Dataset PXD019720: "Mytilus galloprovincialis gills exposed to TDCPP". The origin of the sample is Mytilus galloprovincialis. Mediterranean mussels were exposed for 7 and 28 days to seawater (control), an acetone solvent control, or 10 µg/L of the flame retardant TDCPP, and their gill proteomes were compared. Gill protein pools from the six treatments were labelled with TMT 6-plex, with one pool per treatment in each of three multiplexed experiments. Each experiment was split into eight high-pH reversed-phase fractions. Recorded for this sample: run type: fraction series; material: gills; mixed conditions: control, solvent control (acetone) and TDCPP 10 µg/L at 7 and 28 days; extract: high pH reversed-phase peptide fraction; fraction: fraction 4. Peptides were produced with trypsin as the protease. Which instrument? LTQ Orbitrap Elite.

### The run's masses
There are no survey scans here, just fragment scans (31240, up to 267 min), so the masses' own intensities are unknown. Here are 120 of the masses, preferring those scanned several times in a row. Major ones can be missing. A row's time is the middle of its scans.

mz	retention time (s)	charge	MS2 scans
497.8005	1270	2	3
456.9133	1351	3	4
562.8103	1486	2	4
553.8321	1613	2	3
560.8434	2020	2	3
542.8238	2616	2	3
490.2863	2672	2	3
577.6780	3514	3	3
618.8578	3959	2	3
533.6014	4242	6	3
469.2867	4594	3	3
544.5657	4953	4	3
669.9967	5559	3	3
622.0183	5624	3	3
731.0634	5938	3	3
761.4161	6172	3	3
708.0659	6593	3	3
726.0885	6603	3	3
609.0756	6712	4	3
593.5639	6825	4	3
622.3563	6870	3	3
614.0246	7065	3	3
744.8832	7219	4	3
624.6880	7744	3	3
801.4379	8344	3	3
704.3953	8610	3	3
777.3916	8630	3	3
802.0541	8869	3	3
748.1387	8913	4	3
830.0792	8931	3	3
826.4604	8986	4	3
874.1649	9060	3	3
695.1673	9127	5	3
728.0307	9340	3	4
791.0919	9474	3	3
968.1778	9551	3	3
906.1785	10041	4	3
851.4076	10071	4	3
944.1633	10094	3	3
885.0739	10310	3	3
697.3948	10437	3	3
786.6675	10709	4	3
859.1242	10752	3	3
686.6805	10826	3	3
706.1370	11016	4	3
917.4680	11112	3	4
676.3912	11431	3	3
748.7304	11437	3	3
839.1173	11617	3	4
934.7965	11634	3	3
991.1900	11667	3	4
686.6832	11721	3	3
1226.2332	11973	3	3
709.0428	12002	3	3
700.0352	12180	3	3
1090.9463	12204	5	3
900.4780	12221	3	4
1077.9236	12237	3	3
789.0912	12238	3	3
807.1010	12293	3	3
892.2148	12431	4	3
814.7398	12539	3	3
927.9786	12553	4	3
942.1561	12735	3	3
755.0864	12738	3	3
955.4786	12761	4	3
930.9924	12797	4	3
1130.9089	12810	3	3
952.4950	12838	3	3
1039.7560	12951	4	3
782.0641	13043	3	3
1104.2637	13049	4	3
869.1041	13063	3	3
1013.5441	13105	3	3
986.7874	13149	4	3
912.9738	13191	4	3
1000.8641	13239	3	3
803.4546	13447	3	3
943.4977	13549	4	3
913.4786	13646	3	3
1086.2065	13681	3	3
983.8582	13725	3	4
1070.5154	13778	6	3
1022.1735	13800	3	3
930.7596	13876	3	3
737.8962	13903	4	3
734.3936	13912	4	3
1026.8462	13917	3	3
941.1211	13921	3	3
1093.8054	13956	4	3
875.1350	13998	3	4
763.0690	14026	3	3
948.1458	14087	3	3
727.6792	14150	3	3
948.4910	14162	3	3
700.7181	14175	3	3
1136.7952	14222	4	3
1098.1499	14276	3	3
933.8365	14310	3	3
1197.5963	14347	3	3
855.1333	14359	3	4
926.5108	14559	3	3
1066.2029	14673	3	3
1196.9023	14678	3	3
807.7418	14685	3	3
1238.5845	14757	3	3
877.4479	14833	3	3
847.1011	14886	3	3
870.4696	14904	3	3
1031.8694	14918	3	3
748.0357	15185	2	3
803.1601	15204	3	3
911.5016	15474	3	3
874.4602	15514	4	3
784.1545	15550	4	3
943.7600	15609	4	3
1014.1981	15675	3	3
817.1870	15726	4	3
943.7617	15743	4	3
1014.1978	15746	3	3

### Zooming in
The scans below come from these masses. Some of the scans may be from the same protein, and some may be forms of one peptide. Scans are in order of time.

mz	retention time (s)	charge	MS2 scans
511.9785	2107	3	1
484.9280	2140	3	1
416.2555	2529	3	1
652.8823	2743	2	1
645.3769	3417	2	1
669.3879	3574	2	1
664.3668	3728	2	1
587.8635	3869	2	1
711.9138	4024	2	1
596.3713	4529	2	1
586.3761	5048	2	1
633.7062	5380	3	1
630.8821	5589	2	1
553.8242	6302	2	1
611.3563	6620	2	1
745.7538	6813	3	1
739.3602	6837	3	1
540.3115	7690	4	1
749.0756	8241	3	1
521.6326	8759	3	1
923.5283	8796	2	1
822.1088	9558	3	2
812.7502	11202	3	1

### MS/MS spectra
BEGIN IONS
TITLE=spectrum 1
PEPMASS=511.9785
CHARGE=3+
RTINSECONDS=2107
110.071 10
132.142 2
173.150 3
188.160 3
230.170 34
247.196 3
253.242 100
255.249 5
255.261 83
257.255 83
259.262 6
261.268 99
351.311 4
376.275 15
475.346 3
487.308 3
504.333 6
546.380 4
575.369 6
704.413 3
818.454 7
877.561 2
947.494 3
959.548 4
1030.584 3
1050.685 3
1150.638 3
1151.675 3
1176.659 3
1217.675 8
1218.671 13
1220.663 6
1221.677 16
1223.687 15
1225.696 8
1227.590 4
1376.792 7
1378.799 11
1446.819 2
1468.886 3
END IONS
ID: [TMT6plex]-K[TMT6plex]ENEAQK[TMT6plex]
Confidence: fairly high, 90%
Fragment matches:
m/z 230.17: whole tag
m/z 376.28: y1
m/z 818.45: y5
m/z 504.33: y2
m/z 575.37: y3
m/z 959.55: b4
m/z 1030.58: b5
m/z 947.49: y6
m/z 704.41: y4
m/z 487.31: y2-NH3

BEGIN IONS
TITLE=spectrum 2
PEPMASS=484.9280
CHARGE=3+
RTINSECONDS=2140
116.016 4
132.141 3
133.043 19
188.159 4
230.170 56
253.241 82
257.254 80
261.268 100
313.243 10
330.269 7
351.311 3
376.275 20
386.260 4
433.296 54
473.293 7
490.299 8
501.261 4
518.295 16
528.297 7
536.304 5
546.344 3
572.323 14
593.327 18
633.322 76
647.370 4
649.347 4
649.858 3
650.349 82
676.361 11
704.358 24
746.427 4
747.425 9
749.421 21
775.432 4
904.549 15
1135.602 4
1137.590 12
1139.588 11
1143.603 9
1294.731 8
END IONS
ID: C[Carbamidomethyl]K[TMT6plex]DAVGC[Carbamidomethyl]GK[TMT6plex]
Confidence: high, 99%
Fragment matches:
m/z 650.35: y4
m/z 633.32: b3
m/z 230.17: whole tag
m/z 433.30: y2
m/z 704.36: b4
m/z 749.42: y5
m/z 376.28: y1
m/z 133.04: a1
m/z 593.33: y3
m/z 518.30: b2
m/z 676.36: a4
m/z 490.30: a2
m/z 473.29: int(K[TMT6plex]D)

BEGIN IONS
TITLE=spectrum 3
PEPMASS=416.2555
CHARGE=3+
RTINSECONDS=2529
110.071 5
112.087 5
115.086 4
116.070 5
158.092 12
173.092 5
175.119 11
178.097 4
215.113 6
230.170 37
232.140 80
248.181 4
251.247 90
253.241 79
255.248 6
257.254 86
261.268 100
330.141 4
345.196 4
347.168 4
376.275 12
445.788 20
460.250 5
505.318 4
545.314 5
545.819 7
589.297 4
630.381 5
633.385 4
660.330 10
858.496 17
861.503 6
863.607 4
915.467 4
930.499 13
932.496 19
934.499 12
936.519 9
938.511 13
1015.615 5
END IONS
ID: [TMT6plex]-K[TMT6plex]AEIDGR
Confidence: high, 99%
Fragment matches:
m/z 232.14: y2
m/z 230.17: whole tag
m/z 158.09: y1-NH3
m/z 175.12: y1
m/z 660.33: y6
m/z 215.11: y2-NH3
m/z 1015.62: b5
m/z 112.09: immonium R-NH3
m/z 460.25: y4
m/z 347.17: y3
m/z 330.14: y3-NH3
m/z 589.30: y5

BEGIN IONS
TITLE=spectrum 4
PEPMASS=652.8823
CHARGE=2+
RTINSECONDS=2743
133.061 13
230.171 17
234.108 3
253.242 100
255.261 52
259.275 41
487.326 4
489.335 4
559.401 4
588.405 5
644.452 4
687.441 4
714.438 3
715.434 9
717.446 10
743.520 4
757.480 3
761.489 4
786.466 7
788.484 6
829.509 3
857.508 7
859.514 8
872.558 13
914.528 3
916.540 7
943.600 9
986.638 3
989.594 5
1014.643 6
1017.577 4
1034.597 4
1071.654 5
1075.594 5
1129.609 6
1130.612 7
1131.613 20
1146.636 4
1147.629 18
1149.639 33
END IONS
ID: [TMT6plex]-GK[TMT6plex]VEAAGTN
Confidence: fairly high, 90%
Fragment matches:
m/z 230.17: whole tag
m/z 133.06: y1
m/z 872.56: b4
m/z 943.60: b5
m/z 1014.64: b6
m/z 1071.65: b7
m/z 644.45: b2
m/z 743.52: b3
m/z 234.11: y2
m/z 986.64: a6

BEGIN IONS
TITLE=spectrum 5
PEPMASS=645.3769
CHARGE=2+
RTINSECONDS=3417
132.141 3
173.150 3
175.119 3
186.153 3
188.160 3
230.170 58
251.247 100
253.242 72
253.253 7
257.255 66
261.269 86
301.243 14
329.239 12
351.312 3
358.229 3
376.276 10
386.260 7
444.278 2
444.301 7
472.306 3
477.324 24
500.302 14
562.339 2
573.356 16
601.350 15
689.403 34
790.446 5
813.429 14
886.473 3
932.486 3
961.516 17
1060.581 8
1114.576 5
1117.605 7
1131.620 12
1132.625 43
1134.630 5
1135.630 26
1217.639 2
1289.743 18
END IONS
ID: [TMT6plex]-VGNTPDTK[TMT6plex]
Confidence: high, 99%
Fragment matches:
m/z 230.17: whole tag
m/z 689.40: y4
m/z 477.32: y2
m/z 1289.74: prec
m/z 961.52: y7
m/z 573.36: a4
m/z 601.35: b4
m/z 813.43: b6
m/z 500.30: b3
m/z 301.24: a1
m/z 329.24: b1
m/z 376.28: y1
m/z 386.26: b2
m/z 790.45: y5
m/z 472.31: a3

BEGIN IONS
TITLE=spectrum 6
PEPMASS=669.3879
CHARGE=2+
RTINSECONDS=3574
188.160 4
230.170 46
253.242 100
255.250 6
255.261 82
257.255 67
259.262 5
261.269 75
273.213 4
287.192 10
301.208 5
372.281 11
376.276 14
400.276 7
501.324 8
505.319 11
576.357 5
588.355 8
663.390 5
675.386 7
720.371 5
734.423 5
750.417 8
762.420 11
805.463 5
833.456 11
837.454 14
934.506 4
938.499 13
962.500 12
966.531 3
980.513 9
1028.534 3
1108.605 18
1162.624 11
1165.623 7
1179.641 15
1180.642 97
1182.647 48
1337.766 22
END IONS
ID: [TMT6plex]-GLTSSSAEK[TMT6plex]
Confidence: high, 99%
Fragment matches:
m/z 230.17: whole tag
m/z 1337.77: prec
m/z 376.28: y1
m/z 837.45: y6
m/z 938.50: y7
m/z 962.50: b8
m/z 762.42: b6
m/z 505.32: y2
m/z 372.28: a2
m/z 833.46: b7
m/z 287.19: b1
m/z 501.32: b3
m/z 588.36: b4
m/z 750.42: y5
m/z 400.28: b2
m/z 675.39: b5
m/z 663.39: y4
m/z 576.36: y3
m/z 734.42: a6
m/z 805.46: a7
m/z 934.51: a8

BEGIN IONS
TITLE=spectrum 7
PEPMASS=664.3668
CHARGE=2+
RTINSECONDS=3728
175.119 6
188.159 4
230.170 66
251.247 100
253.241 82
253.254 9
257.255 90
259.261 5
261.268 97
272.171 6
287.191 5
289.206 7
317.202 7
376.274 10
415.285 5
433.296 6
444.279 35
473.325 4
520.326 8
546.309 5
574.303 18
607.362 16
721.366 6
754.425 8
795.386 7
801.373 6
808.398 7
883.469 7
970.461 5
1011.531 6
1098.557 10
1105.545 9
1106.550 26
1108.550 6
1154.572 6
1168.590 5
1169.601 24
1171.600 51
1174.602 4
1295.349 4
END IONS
ID: [TMT6plex]-SQEFSSGK[TMT6plex]
Confidence: fairly high, 90%
Fragment matches:
m/z 230.17: whole tag
m/z 574.30: b3
m/z 607.36: y4
m/z 376.27: y1
m/z 754.43: y5
m/z 520.33: y3
m/z 808.40: b5
m/z 289.21: a1
m/z 883.47: y6
m/z 317.20: b1
m/z 433.30: y2
m/z 721.37: b4
m/z 1011.53: y7
m/z 546.31: a3
m/z 415.29: y2-H2O

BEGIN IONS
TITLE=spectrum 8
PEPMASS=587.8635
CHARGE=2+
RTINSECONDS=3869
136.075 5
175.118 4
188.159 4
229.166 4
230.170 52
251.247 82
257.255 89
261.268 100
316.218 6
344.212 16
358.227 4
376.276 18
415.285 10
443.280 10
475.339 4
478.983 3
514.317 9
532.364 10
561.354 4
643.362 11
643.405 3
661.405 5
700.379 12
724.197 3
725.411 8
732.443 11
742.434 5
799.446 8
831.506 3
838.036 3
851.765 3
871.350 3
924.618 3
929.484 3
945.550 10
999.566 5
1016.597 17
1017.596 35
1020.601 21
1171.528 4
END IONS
ID: [TMT6plex]-NVAEGVK[TMT6plex]
Confidence: high, 99%
Fragment matches:
m/z 230.17: whole tag
m/z 376.28: y1
m/z 344.21: b1
m/z 700.38: b5
m/z 643.36: b4
m/z 732.44: y5
m/z 532.36: y3
m/z 443.28: b2
m/z 415.29: a2
m/z 514.32: b3
m/z 799.45: b6
m/z 316.22: a1
m/z 661.41: y4
m/z 475.34: y2
m/z 831.51: y6

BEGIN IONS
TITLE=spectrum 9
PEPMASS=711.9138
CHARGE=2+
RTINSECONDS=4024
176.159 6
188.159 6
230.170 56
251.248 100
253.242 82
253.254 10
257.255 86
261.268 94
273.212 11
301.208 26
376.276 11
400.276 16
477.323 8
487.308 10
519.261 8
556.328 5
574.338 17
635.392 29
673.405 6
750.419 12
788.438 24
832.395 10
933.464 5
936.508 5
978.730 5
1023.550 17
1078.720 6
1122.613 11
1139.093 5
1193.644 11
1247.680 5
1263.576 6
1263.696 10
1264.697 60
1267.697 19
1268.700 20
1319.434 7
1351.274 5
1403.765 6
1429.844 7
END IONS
ID: [TMT6plex]-AVSSVDGTTK[TMT6plex]
Confidence: high, 99%
Fragment matches:
m/z 230.17: whole tag
m/z 635.39: y4
m/z 301.21: b1
m/z 788.44: b6
m/z 574.34: b4
m/z 1023.55: y8
m/z 400.28: b2
m/z 750.42: y5
m/z 273.21: a1
m/z 376.28: y1
m/z 1122.61: y9
m/z 487.31: b3
m/z 477.32: y2
m/z 673.41: b5
m/z 556.33: b4-H2O

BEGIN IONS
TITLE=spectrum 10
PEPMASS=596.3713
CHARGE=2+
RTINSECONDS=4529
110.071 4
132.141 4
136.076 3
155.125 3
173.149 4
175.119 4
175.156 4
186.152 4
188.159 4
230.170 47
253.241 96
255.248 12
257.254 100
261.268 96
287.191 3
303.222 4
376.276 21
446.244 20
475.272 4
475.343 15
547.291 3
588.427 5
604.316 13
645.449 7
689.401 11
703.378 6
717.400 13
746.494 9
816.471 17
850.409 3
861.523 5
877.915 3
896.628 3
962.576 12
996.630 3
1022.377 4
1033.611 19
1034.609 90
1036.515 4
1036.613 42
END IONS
ID: [TMT6plex]-TDTGIVK[TMT6plex]
Confidence: high, 99%
Fragment matches:
m/z 230.17: whole tag
m/z 376.28: y1
m/z 446.24: b2
m/z 816.47: b6
m/z 475.34: y2
m/z 717.40: b5
m/z 604.32: b4
m/z 689.40: a5
m/z 746.49: y5
m/z 645.45: y4
m/z 861.52: y6
m/z 588.43: y3
m/z 303.22: a1
m/z 547.29: b3

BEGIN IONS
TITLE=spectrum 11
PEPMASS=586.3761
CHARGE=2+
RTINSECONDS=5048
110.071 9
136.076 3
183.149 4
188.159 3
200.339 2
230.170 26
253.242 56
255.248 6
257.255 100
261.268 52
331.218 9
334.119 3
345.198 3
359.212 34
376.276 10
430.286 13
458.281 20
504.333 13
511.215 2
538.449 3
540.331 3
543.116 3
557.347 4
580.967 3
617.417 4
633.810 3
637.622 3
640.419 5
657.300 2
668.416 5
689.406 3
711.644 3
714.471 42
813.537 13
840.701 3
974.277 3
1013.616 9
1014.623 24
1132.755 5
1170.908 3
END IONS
ID: none found

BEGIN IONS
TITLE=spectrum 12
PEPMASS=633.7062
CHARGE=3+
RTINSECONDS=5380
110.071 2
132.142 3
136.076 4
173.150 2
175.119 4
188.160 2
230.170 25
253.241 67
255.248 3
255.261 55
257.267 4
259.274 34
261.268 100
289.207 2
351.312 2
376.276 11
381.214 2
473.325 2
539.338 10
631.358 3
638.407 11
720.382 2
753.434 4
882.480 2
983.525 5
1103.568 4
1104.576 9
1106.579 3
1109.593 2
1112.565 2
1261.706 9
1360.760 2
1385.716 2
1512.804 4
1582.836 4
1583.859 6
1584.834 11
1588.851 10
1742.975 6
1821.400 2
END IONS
ID: [TMT6plex]-SK[TMT6plex]LETEDVYK[TMT6plex]
Confidence: fairly high, 90%
Fragment matches:
m/z 230.17: whole tag
m/z 376.28: y1
m/z 638.41: y3
m/z 539.34: y2
m/z 1261.71: b7
m/z 983.53: y6
m/z 753.43: y4
m/z 136.08: immonium Y
m/z 631.36: b7^2+
m/z 882.48: y5
m/z 1360.76: b8
m/z 289.21: a1
m/z 1112.57: y7

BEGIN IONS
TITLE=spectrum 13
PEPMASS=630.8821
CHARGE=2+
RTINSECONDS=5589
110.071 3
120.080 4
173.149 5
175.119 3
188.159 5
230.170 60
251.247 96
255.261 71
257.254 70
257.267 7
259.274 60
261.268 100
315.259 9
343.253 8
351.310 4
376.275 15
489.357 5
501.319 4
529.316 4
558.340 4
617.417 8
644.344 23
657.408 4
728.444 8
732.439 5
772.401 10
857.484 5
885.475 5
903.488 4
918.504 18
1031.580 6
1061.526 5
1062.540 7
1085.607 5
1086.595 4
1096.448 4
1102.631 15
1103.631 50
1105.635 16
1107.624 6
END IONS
ID: [TMT6plex]-LGEDQLK[TMT6plex]
Confidence: fairly high, 95%
Fragment matches:
m/z 230.17: whole tag
m/z 644.34: b4
m/z 918.50: y6
m/z 376.28: y1
m/z 772.40: b5
m/z 315.26: a1
m/z 617.42: y3
m/z 343.25: b1
m/z 732.44: y4
m/z 885.48: b6
m/z 857.48: a6
m/z 489.36: y2
m/z 529.32: b3
m/z 501.32: a3

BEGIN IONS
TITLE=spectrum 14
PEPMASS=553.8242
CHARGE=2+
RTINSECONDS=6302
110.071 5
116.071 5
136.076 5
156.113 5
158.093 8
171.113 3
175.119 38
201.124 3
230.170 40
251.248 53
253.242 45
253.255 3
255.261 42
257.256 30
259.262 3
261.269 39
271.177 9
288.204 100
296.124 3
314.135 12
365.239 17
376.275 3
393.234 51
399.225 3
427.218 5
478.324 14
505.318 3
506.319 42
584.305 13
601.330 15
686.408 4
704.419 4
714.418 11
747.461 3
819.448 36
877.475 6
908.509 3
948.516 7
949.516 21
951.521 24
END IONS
ID: [TMT6plex]-YIPTDLR
Confidence: low, 60%
Competing matches: [TMT6plex]-YLPTDIR, very low, 20%; none of these, very low, 20%
These differ only by I and L, which have the same mass.
Fragment matches (top candidate):
m/z 288.20: y2
m/z 393.23: b1
m/z 506.32: b2
m/z 230.17: whole tag
m/z 175.12: y1
m/z 819.45: b5
m/z 365.24: a1
m/z 601.33: y5
m/z 478.32: a2
m/z 584.31: y5-NH3
m/z 314.14: int(PTD)
m/z 714.42: y6
m/z 271.18: y2-NH3
m/z 158.09: y1-NH3
m/z 427.22: int(IPTD)
m/z 136.08: immonium Y
m/z 704.42: b4
m/z 686.41: b4-H2O
m/z 296.12: int(PTD-H2O)

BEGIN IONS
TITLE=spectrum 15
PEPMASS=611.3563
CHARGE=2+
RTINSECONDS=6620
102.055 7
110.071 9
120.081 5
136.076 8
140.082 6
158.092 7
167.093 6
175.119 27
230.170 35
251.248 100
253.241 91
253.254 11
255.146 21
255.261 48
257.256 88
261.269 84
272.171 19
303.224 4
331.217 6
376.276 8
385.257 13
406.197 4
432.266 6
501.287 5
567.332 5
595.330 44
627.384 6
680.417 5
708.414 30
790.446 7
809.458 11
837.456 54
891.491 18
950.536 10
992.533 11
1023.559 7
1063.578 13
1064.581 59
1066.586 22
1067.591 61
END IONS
ID: [TMT6plex]-TTYIEIPR
Confidence: high, 99%
Fragment matches:
m/z 837.46: b5
m/z 595.33: b3
m/z 230.17: whole tag
m/z 708.41: b4
m/z 175.12: y1
m/z 255.15: y2-NH3
m/z 272.17: y2
m/z 891.49: y7
m/z 385.26: y3
m/z 809.46: a5
m/z 950.54: b6
m/z 136.08: immonium Y
m/z 102.06: immonium E
m/z 158.09: y1-NH3
m/z 790.45: y6
m/z 331.22: b1
m/z 432.27: b2
m/z 627.38: y5
m/z 680.42: a4
m/z 567.33: a3
m/z 303.22: a1
m/z 406.20: int(YIE)

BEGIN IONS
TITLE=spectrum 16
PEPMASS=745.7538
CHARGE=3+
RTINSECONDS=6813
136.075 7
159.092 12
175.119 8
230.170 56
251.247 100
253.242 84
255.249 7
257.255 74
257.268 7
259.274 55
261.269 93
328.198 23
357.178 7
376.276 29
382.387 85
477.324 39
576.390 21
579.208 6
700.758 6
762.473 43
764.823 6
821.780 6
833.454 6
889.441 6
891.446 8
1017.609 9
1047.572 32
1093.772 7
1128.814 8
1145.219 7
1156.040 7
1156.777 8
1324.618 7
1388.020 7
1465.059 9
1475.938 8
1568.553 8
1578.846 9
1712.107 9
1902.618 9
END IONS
ID: [TMT6plex]-K[TMT6plex]ESEDPETVWVTK[TMT6plex]
Confidence: fairly high, 90%
Fragment matches:
m/z 230.17: whole tag
m/z 762.47: y4
m/z 477.32: y2
m/z 1047.57: b5
m/z 376.28: y1
m/z 576.39: y3
m/z 159.09: immonium W

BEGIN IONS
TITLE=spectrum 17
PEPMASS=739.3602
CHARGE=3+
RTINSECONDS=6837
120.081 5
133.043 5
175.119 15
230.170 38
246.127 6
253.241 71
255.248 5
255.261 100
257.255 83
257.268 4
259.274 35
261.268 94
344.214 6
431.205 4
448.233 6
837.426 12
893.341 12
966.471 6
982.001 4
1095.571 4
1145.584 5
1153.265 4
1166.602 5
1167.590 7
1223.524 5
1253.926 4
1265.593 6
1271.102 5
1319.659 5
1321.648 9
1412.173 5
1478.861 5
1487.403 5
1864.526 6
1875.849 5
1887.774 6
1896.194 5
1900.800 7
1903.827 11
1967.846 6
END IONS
ID: [TMT6plex]-NC[Carbamidomethyl]NC[Carbamidomethyl]DK[TMT6plex]EFLEC[Carbamidomethyl]LR
Confidence: fairly high, 90%
Fragment matches:
m/z 230.17: whole tag
m/z 175.12: y1
m/z 837.43: y6
m/z 893.34: b5
m/z 966.47: y7
m/z 344.21: b1
m/z 448.23: y3
m/z 120.08: immonium F
m/z 133.04: immonium C(cam)
m/z 431.21: y3-NH3

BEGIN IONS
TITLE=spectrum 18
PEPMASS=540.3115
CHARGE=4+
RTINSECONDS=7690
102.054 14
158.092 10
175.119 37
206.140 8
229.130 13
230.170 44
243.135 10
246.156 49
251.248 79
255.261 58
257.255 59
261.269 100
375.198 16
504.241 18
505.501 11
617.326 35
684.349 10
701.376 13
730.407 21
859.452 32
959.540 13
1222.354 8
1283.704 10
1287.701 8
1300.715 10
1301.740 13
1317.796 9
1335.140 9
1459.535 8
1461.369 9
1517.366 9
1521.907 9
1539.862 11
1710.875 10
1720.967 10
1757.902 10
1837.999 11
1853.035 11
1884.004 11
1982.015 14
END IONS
ID: [TMT6plex]-AREDQLK[TMT6plex]ELLEEAR
Confidence: high, 99%
Fragment matches:
m/z 246.16: y2
m/z 230.17: whole tag
m/z 175.12: y1
m/z 617.33: y5
m/z 859.45: y7
m/z 730.41: y6
m/z 504.24: y4
m/z 375.20: y3
m/z 102.05: immonium E
m/z 701.38: b4
m/z 229.13: y2-NH3
m/z 684.35: b4-NH3
m/z 158.09: y1-NH3

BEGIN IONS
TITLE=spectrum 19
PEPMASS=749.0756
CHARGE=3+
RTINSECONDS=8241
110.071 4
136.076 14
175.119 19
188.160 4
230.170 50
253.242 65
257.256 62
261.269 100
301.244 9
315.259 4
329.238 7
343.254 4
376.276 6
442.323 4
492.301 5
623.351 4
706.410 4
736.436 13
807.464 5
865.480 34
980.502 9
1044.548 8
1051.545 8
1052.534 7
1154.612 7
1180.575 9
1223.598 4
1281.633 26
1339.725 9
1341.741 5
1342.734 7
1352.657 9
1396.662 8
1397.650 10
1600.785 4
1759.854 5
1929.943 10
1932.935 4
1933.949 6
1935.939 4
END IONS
ID: [TMT6plex]-VYK[TMT6plex]DTEADELATYIR
Confidence: high, 99%
Fragment matches:
m/z 230.17: whole tag
m/z 865.48: y7
m/z 1281.63: y11
m/z 175.12: y1
m/z 136.08: immonium Y
m/z 736.44: y6
m/z 301.24: a1
m/z 980.50: y8
m/z 1180.58: y10
m/z 1396.66: y12
m/z 1051.55: y9
m/z 329.24: b1
m/z 492.30: b2
m/z 623.35: y5

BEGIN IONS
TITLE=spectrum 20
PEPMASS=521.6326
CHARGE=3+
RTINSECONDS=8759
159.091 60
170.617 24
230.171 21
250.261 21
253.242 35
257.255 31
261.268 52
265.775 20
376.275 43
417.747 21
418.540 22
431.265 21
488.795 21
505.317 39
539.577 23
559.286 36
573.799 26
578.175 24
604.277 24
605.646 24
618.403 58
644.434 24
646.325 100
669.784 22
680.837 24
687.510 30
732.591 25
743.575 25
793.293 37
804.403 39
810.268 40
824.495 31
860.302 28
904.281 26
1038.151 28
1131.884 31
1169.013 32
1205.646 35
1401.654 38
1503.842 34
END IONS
ID: [TMT6plex]-EEASWLLEK[TMT6plex]
Confidence: high, 98%
Fragment matches:
m/z 646.33: b4
m/z 159.09: immonium W
m/z 618.40: y3
m/z 376.28: y1
m/z 505.32: y2
m/z 559.29: b3
m/z 230.17: whole tag

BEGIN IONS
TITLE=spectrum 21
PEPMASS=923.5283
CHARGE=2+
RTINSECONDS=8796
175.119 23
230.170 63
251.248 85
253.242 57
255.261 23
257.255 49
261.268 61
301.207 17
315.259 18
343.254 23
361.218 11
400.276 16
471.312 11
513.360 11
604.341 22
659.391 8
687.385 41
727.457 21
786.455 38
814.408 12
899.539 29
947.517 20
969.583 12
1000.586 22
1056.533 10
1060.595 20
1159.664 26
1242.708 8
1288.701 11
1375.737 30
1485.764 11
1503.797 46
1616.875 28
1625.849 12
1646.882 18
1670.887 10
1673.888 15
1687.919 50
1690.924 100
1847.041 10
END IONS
ID: [TMT6plex]-LQSEVITLETQTVR
Confidence: high, 99%
Fragment matches:
m/z 230.17: whole tag
m/z 1503.80: y13
m/z 687.39: b4
m/z 786.46: b5
m/z 1375.74: y12
m/z 899.54: b6
m/z 1159.66: y10
m/z 175.12: y1
m/z 343.25: b1
m/z 1000.59: b7
m/z 604.34: y5
m/z 1060.60: y9
m/z 947.52: y8
m/z 315.26: a1
m/z 471.31: b2
m/z 1288.70: y11
m/z 659.39: a4
m/z 1242.71: b9

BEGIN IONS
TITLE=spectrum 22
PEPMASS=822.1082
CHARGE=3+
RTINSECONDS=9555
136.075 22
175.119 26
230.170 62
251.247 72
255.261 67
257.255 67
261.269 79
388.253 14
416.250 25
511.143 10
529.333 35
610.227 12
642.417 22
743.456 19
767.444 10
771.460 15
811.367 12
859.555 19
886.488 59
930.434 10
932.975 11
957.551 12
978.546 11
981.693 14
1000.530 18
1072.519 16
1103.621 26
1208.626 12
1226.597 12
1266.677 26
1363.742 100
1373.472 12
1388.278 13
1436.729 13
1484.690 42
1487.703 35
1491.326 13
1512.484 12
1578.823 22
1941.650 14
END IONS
ID: [TMT6plex]-WLLEDNTPYEDVVK[TMT6plex]ER
Confidence: high, 99%
Fragment matches:
m/z 1363.74: y9
m/z 230.17: whole tag
m/z 886.49: b5
m/z 529.33: b2
m/z 175.12: y1
m/z 1103.62: y7
m/z 416.25: b1
m/z 642.42: b3
m/z 1578.82: y11
m/z 136.08: immonium Y
m/z 743.46: y4-NH3
m/z 859.56: y5
m/z 1000.53: b6
m/z 771.46: b4
m/z 388.25: a1
m/z 957.55: y6-NH3

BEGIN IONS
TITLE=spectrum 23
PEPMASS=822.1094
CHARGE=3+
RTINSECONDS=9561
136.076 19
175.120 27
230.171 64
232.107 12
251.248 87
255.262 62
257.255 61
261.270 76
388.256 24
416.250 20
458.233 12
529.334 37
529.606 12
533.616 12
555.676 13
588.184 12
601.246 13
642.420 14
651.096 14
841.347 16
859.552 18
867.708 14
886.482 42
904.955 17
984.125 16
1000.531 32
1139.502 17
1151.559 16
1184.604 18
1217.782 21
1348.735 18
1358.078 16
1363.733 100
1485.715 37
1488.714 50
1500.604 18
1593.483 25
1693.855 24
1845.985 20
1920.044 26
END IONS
Same precursor as scan 22 and at about the same time. Shared peaks include that scan's b1, b2, b3, b5, b6, y1, y5 and y9.
ID: [TMT6plex]-WLLEDNTPYEDVVK[TMT6plex]ER
Confidence: high, 99%
Fragment matches:
m/z 1363.73: y9
m/z 230.17: whole tag
m/z 886.48: b5
m/z 529.33: b2
m/z 1000.53: b6
m/z 175.12: y1
m/z 1693.86: y12
m/z 388.26: a1
m/z 416.25: b1
m/z 136.08: immonium Y
m/z 859.55: y5
m/z 642.42: b3

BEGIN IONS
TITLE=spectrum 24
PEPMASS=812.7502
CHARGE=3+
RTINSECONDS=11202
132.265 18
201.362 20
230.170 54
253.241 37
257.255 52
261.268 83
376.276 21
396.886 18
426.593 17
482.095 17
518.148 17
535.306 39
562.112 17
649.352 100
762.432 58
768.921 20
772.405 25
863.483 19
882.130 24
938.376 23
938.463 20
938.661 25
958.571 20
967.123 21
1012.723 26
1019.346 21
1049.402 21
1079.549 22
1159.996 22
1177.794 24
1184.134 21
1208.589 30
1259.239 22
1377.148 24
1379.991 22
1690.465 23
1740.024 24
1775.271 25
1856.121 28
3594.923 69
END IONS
ID: [TMT6plex]-SFANITTDEISFNDFEK[TMT6plex]
Confidence: fairly high, 90%
Fragment matches:
m/z 649.35: b4
m/z 762.43: b5
m/z 230.17: whole tag
m/z 535.31: b3
m/z 1208.59: b9
m/z 1079.55: b8
m/z 376.28: y1
m/z 863.48: b6

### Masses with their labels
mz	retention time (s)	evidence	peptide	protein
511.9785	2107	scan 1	[TMT6plex]-K[TMT6plex]ENEAQK[TMT6plex]	Uncharacterized protein (A0A8B6GH04)
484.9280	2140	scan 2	C[Carbamidomethyl]K[TMT6plex]DAVGC[Carbamidomethyl]GK[TMT6plex]	Calnexin (A0A8B6F1Q0)
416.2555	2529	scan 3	[TMT6plex]-K[TMT6plex]AEIDGR	Spectrin beta (A0A8B6ERW8)
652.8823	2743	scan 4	[TMT6plex]-GK[TMT6plex]VEAAGTN	Uncharacterized protein (A0A8B6GH04)
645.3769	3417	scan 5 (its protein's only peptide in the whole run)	[TMT6plex]-VGNTPDTK[TMT6plex]	Pre-mRNA branch site protein p14 (A0A8B6CTL2) (rests on one peptide)
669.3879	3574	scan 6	[TMT6plex]-GLTSSSAEK[TMT6plex]	Uncharacterized protein (A0A8B6GH04)
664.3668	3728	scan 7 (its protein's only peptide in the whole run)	[TMT6plex]-SQEFSSGK[TMT6plex]	Poly [ADP-ribose] polymerase (A0A8B6C135) (rests on one peptide)
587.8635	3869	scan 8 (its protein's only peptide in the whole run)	[TMT6plex]-NVAEGVK[TMT6plex]	Uncharacterized protein (A0A8B6CB09) (rests on one peptide)
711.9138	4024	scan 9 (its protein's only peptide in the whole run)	[TMT6plex]-AVSSVDGTTK[TMT6plex]	Uncharacterized protein (A0A8B6H1Z0) (rests on one peptide)
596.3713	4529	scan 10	[TMT6plex]-TDTGIVK[TMT6plex]	Spectrin beta (A0A8B6ERW8)
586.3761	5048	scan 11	unknown	-
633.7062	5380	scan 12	[TMT6plex]-SK[TMT6plex]LETEDVYK[TMT6plex]	Switch-associated protein 70 (A0A8B6D610)
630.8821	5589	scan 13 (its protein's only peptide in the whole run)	[TMT6plex]-LGEDQLK[TMT6plex]	Programmed cell death protein 5 (A0A8B6E3F1) (rests on one peptide)
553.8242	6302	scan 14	[TMT6plex]-YIPTDLR (uncertain)	Uncharacterized protein (A0A8B6GI71), if the peptide is right
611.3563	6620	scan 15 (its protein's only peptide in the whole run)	[TMT6plex]-TTYIEIPR	Uncharacterized protein (A0A3L5TVL3) (rests on one peptide)
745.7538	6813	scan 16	[TMT6plex]-K[TMT6plex]ESEDPETVWVTK[TMT6plex]	Uncharacterized protein (A0A8B6GI71)
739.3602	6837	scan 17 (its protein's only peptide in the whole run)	[TMT6plex]-NC[Carbamidomethyl]NC[Carbamidomethyl]DK[TMT6plex]EFLEC[Carbamidomethyl]LR	Phospholipase A2 (A0A8B6FZU3) (rests on one peptide)
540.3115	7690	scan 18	[TMT6plex]-AREDQLK[TMT6plex]ELLEEAR	V-type H+-transporting ATPase subunit E (A0A8B6C2G0)
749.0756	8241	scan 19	[TMT6plex]-VYK[TMT6plex]DTEADELATYIR	Switch-associated protein 70 (A0A8B6D610)
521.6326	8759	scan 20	[TMT6plex]-EEASWLLEK[TMT6plex]	Switch-associated protein 70 (A0A8B6D610)
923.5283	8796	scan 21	[TMT6plex]-LQSEVITLETQTVR	Uncharacterized protein (A0A8B6GAU2)
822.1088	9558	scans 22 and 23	[TMT6plex]-WLLEDNTPYEDVVK[TMT6plex]ER	Spectrin beta (A0A8B6ERW8)
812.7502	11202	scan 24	[TMT6plex]-SFANITTDEISFNDFEK[TMT6plex]	Switch-associated protein 70 (A0A8B6D610)

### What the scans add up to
- Scans 1, 4 and 6: 3 peptides of Uncharacterized protein (MGAL_10B031804, A0A8B6GH04). These scans cover residues 104-112, 122-130 and 134-140 of its 158 residues.
- Scans 3, 10, 22 and 23: 3 peptides of Spectrin beta (MGAL_10B013997, A0A8B6ERW8). These scans cover residues 30-45, 569-575 and 755-761 of its 1383 residues.
- Scans 12, 19, 20 and 24: 4 peptides of Switch-associated protein 70 (MGAL_10B036835, A0A8B6D610). These scans cover residues 99-108, 129-137, 516-532 and 568-582 of its 814 residues.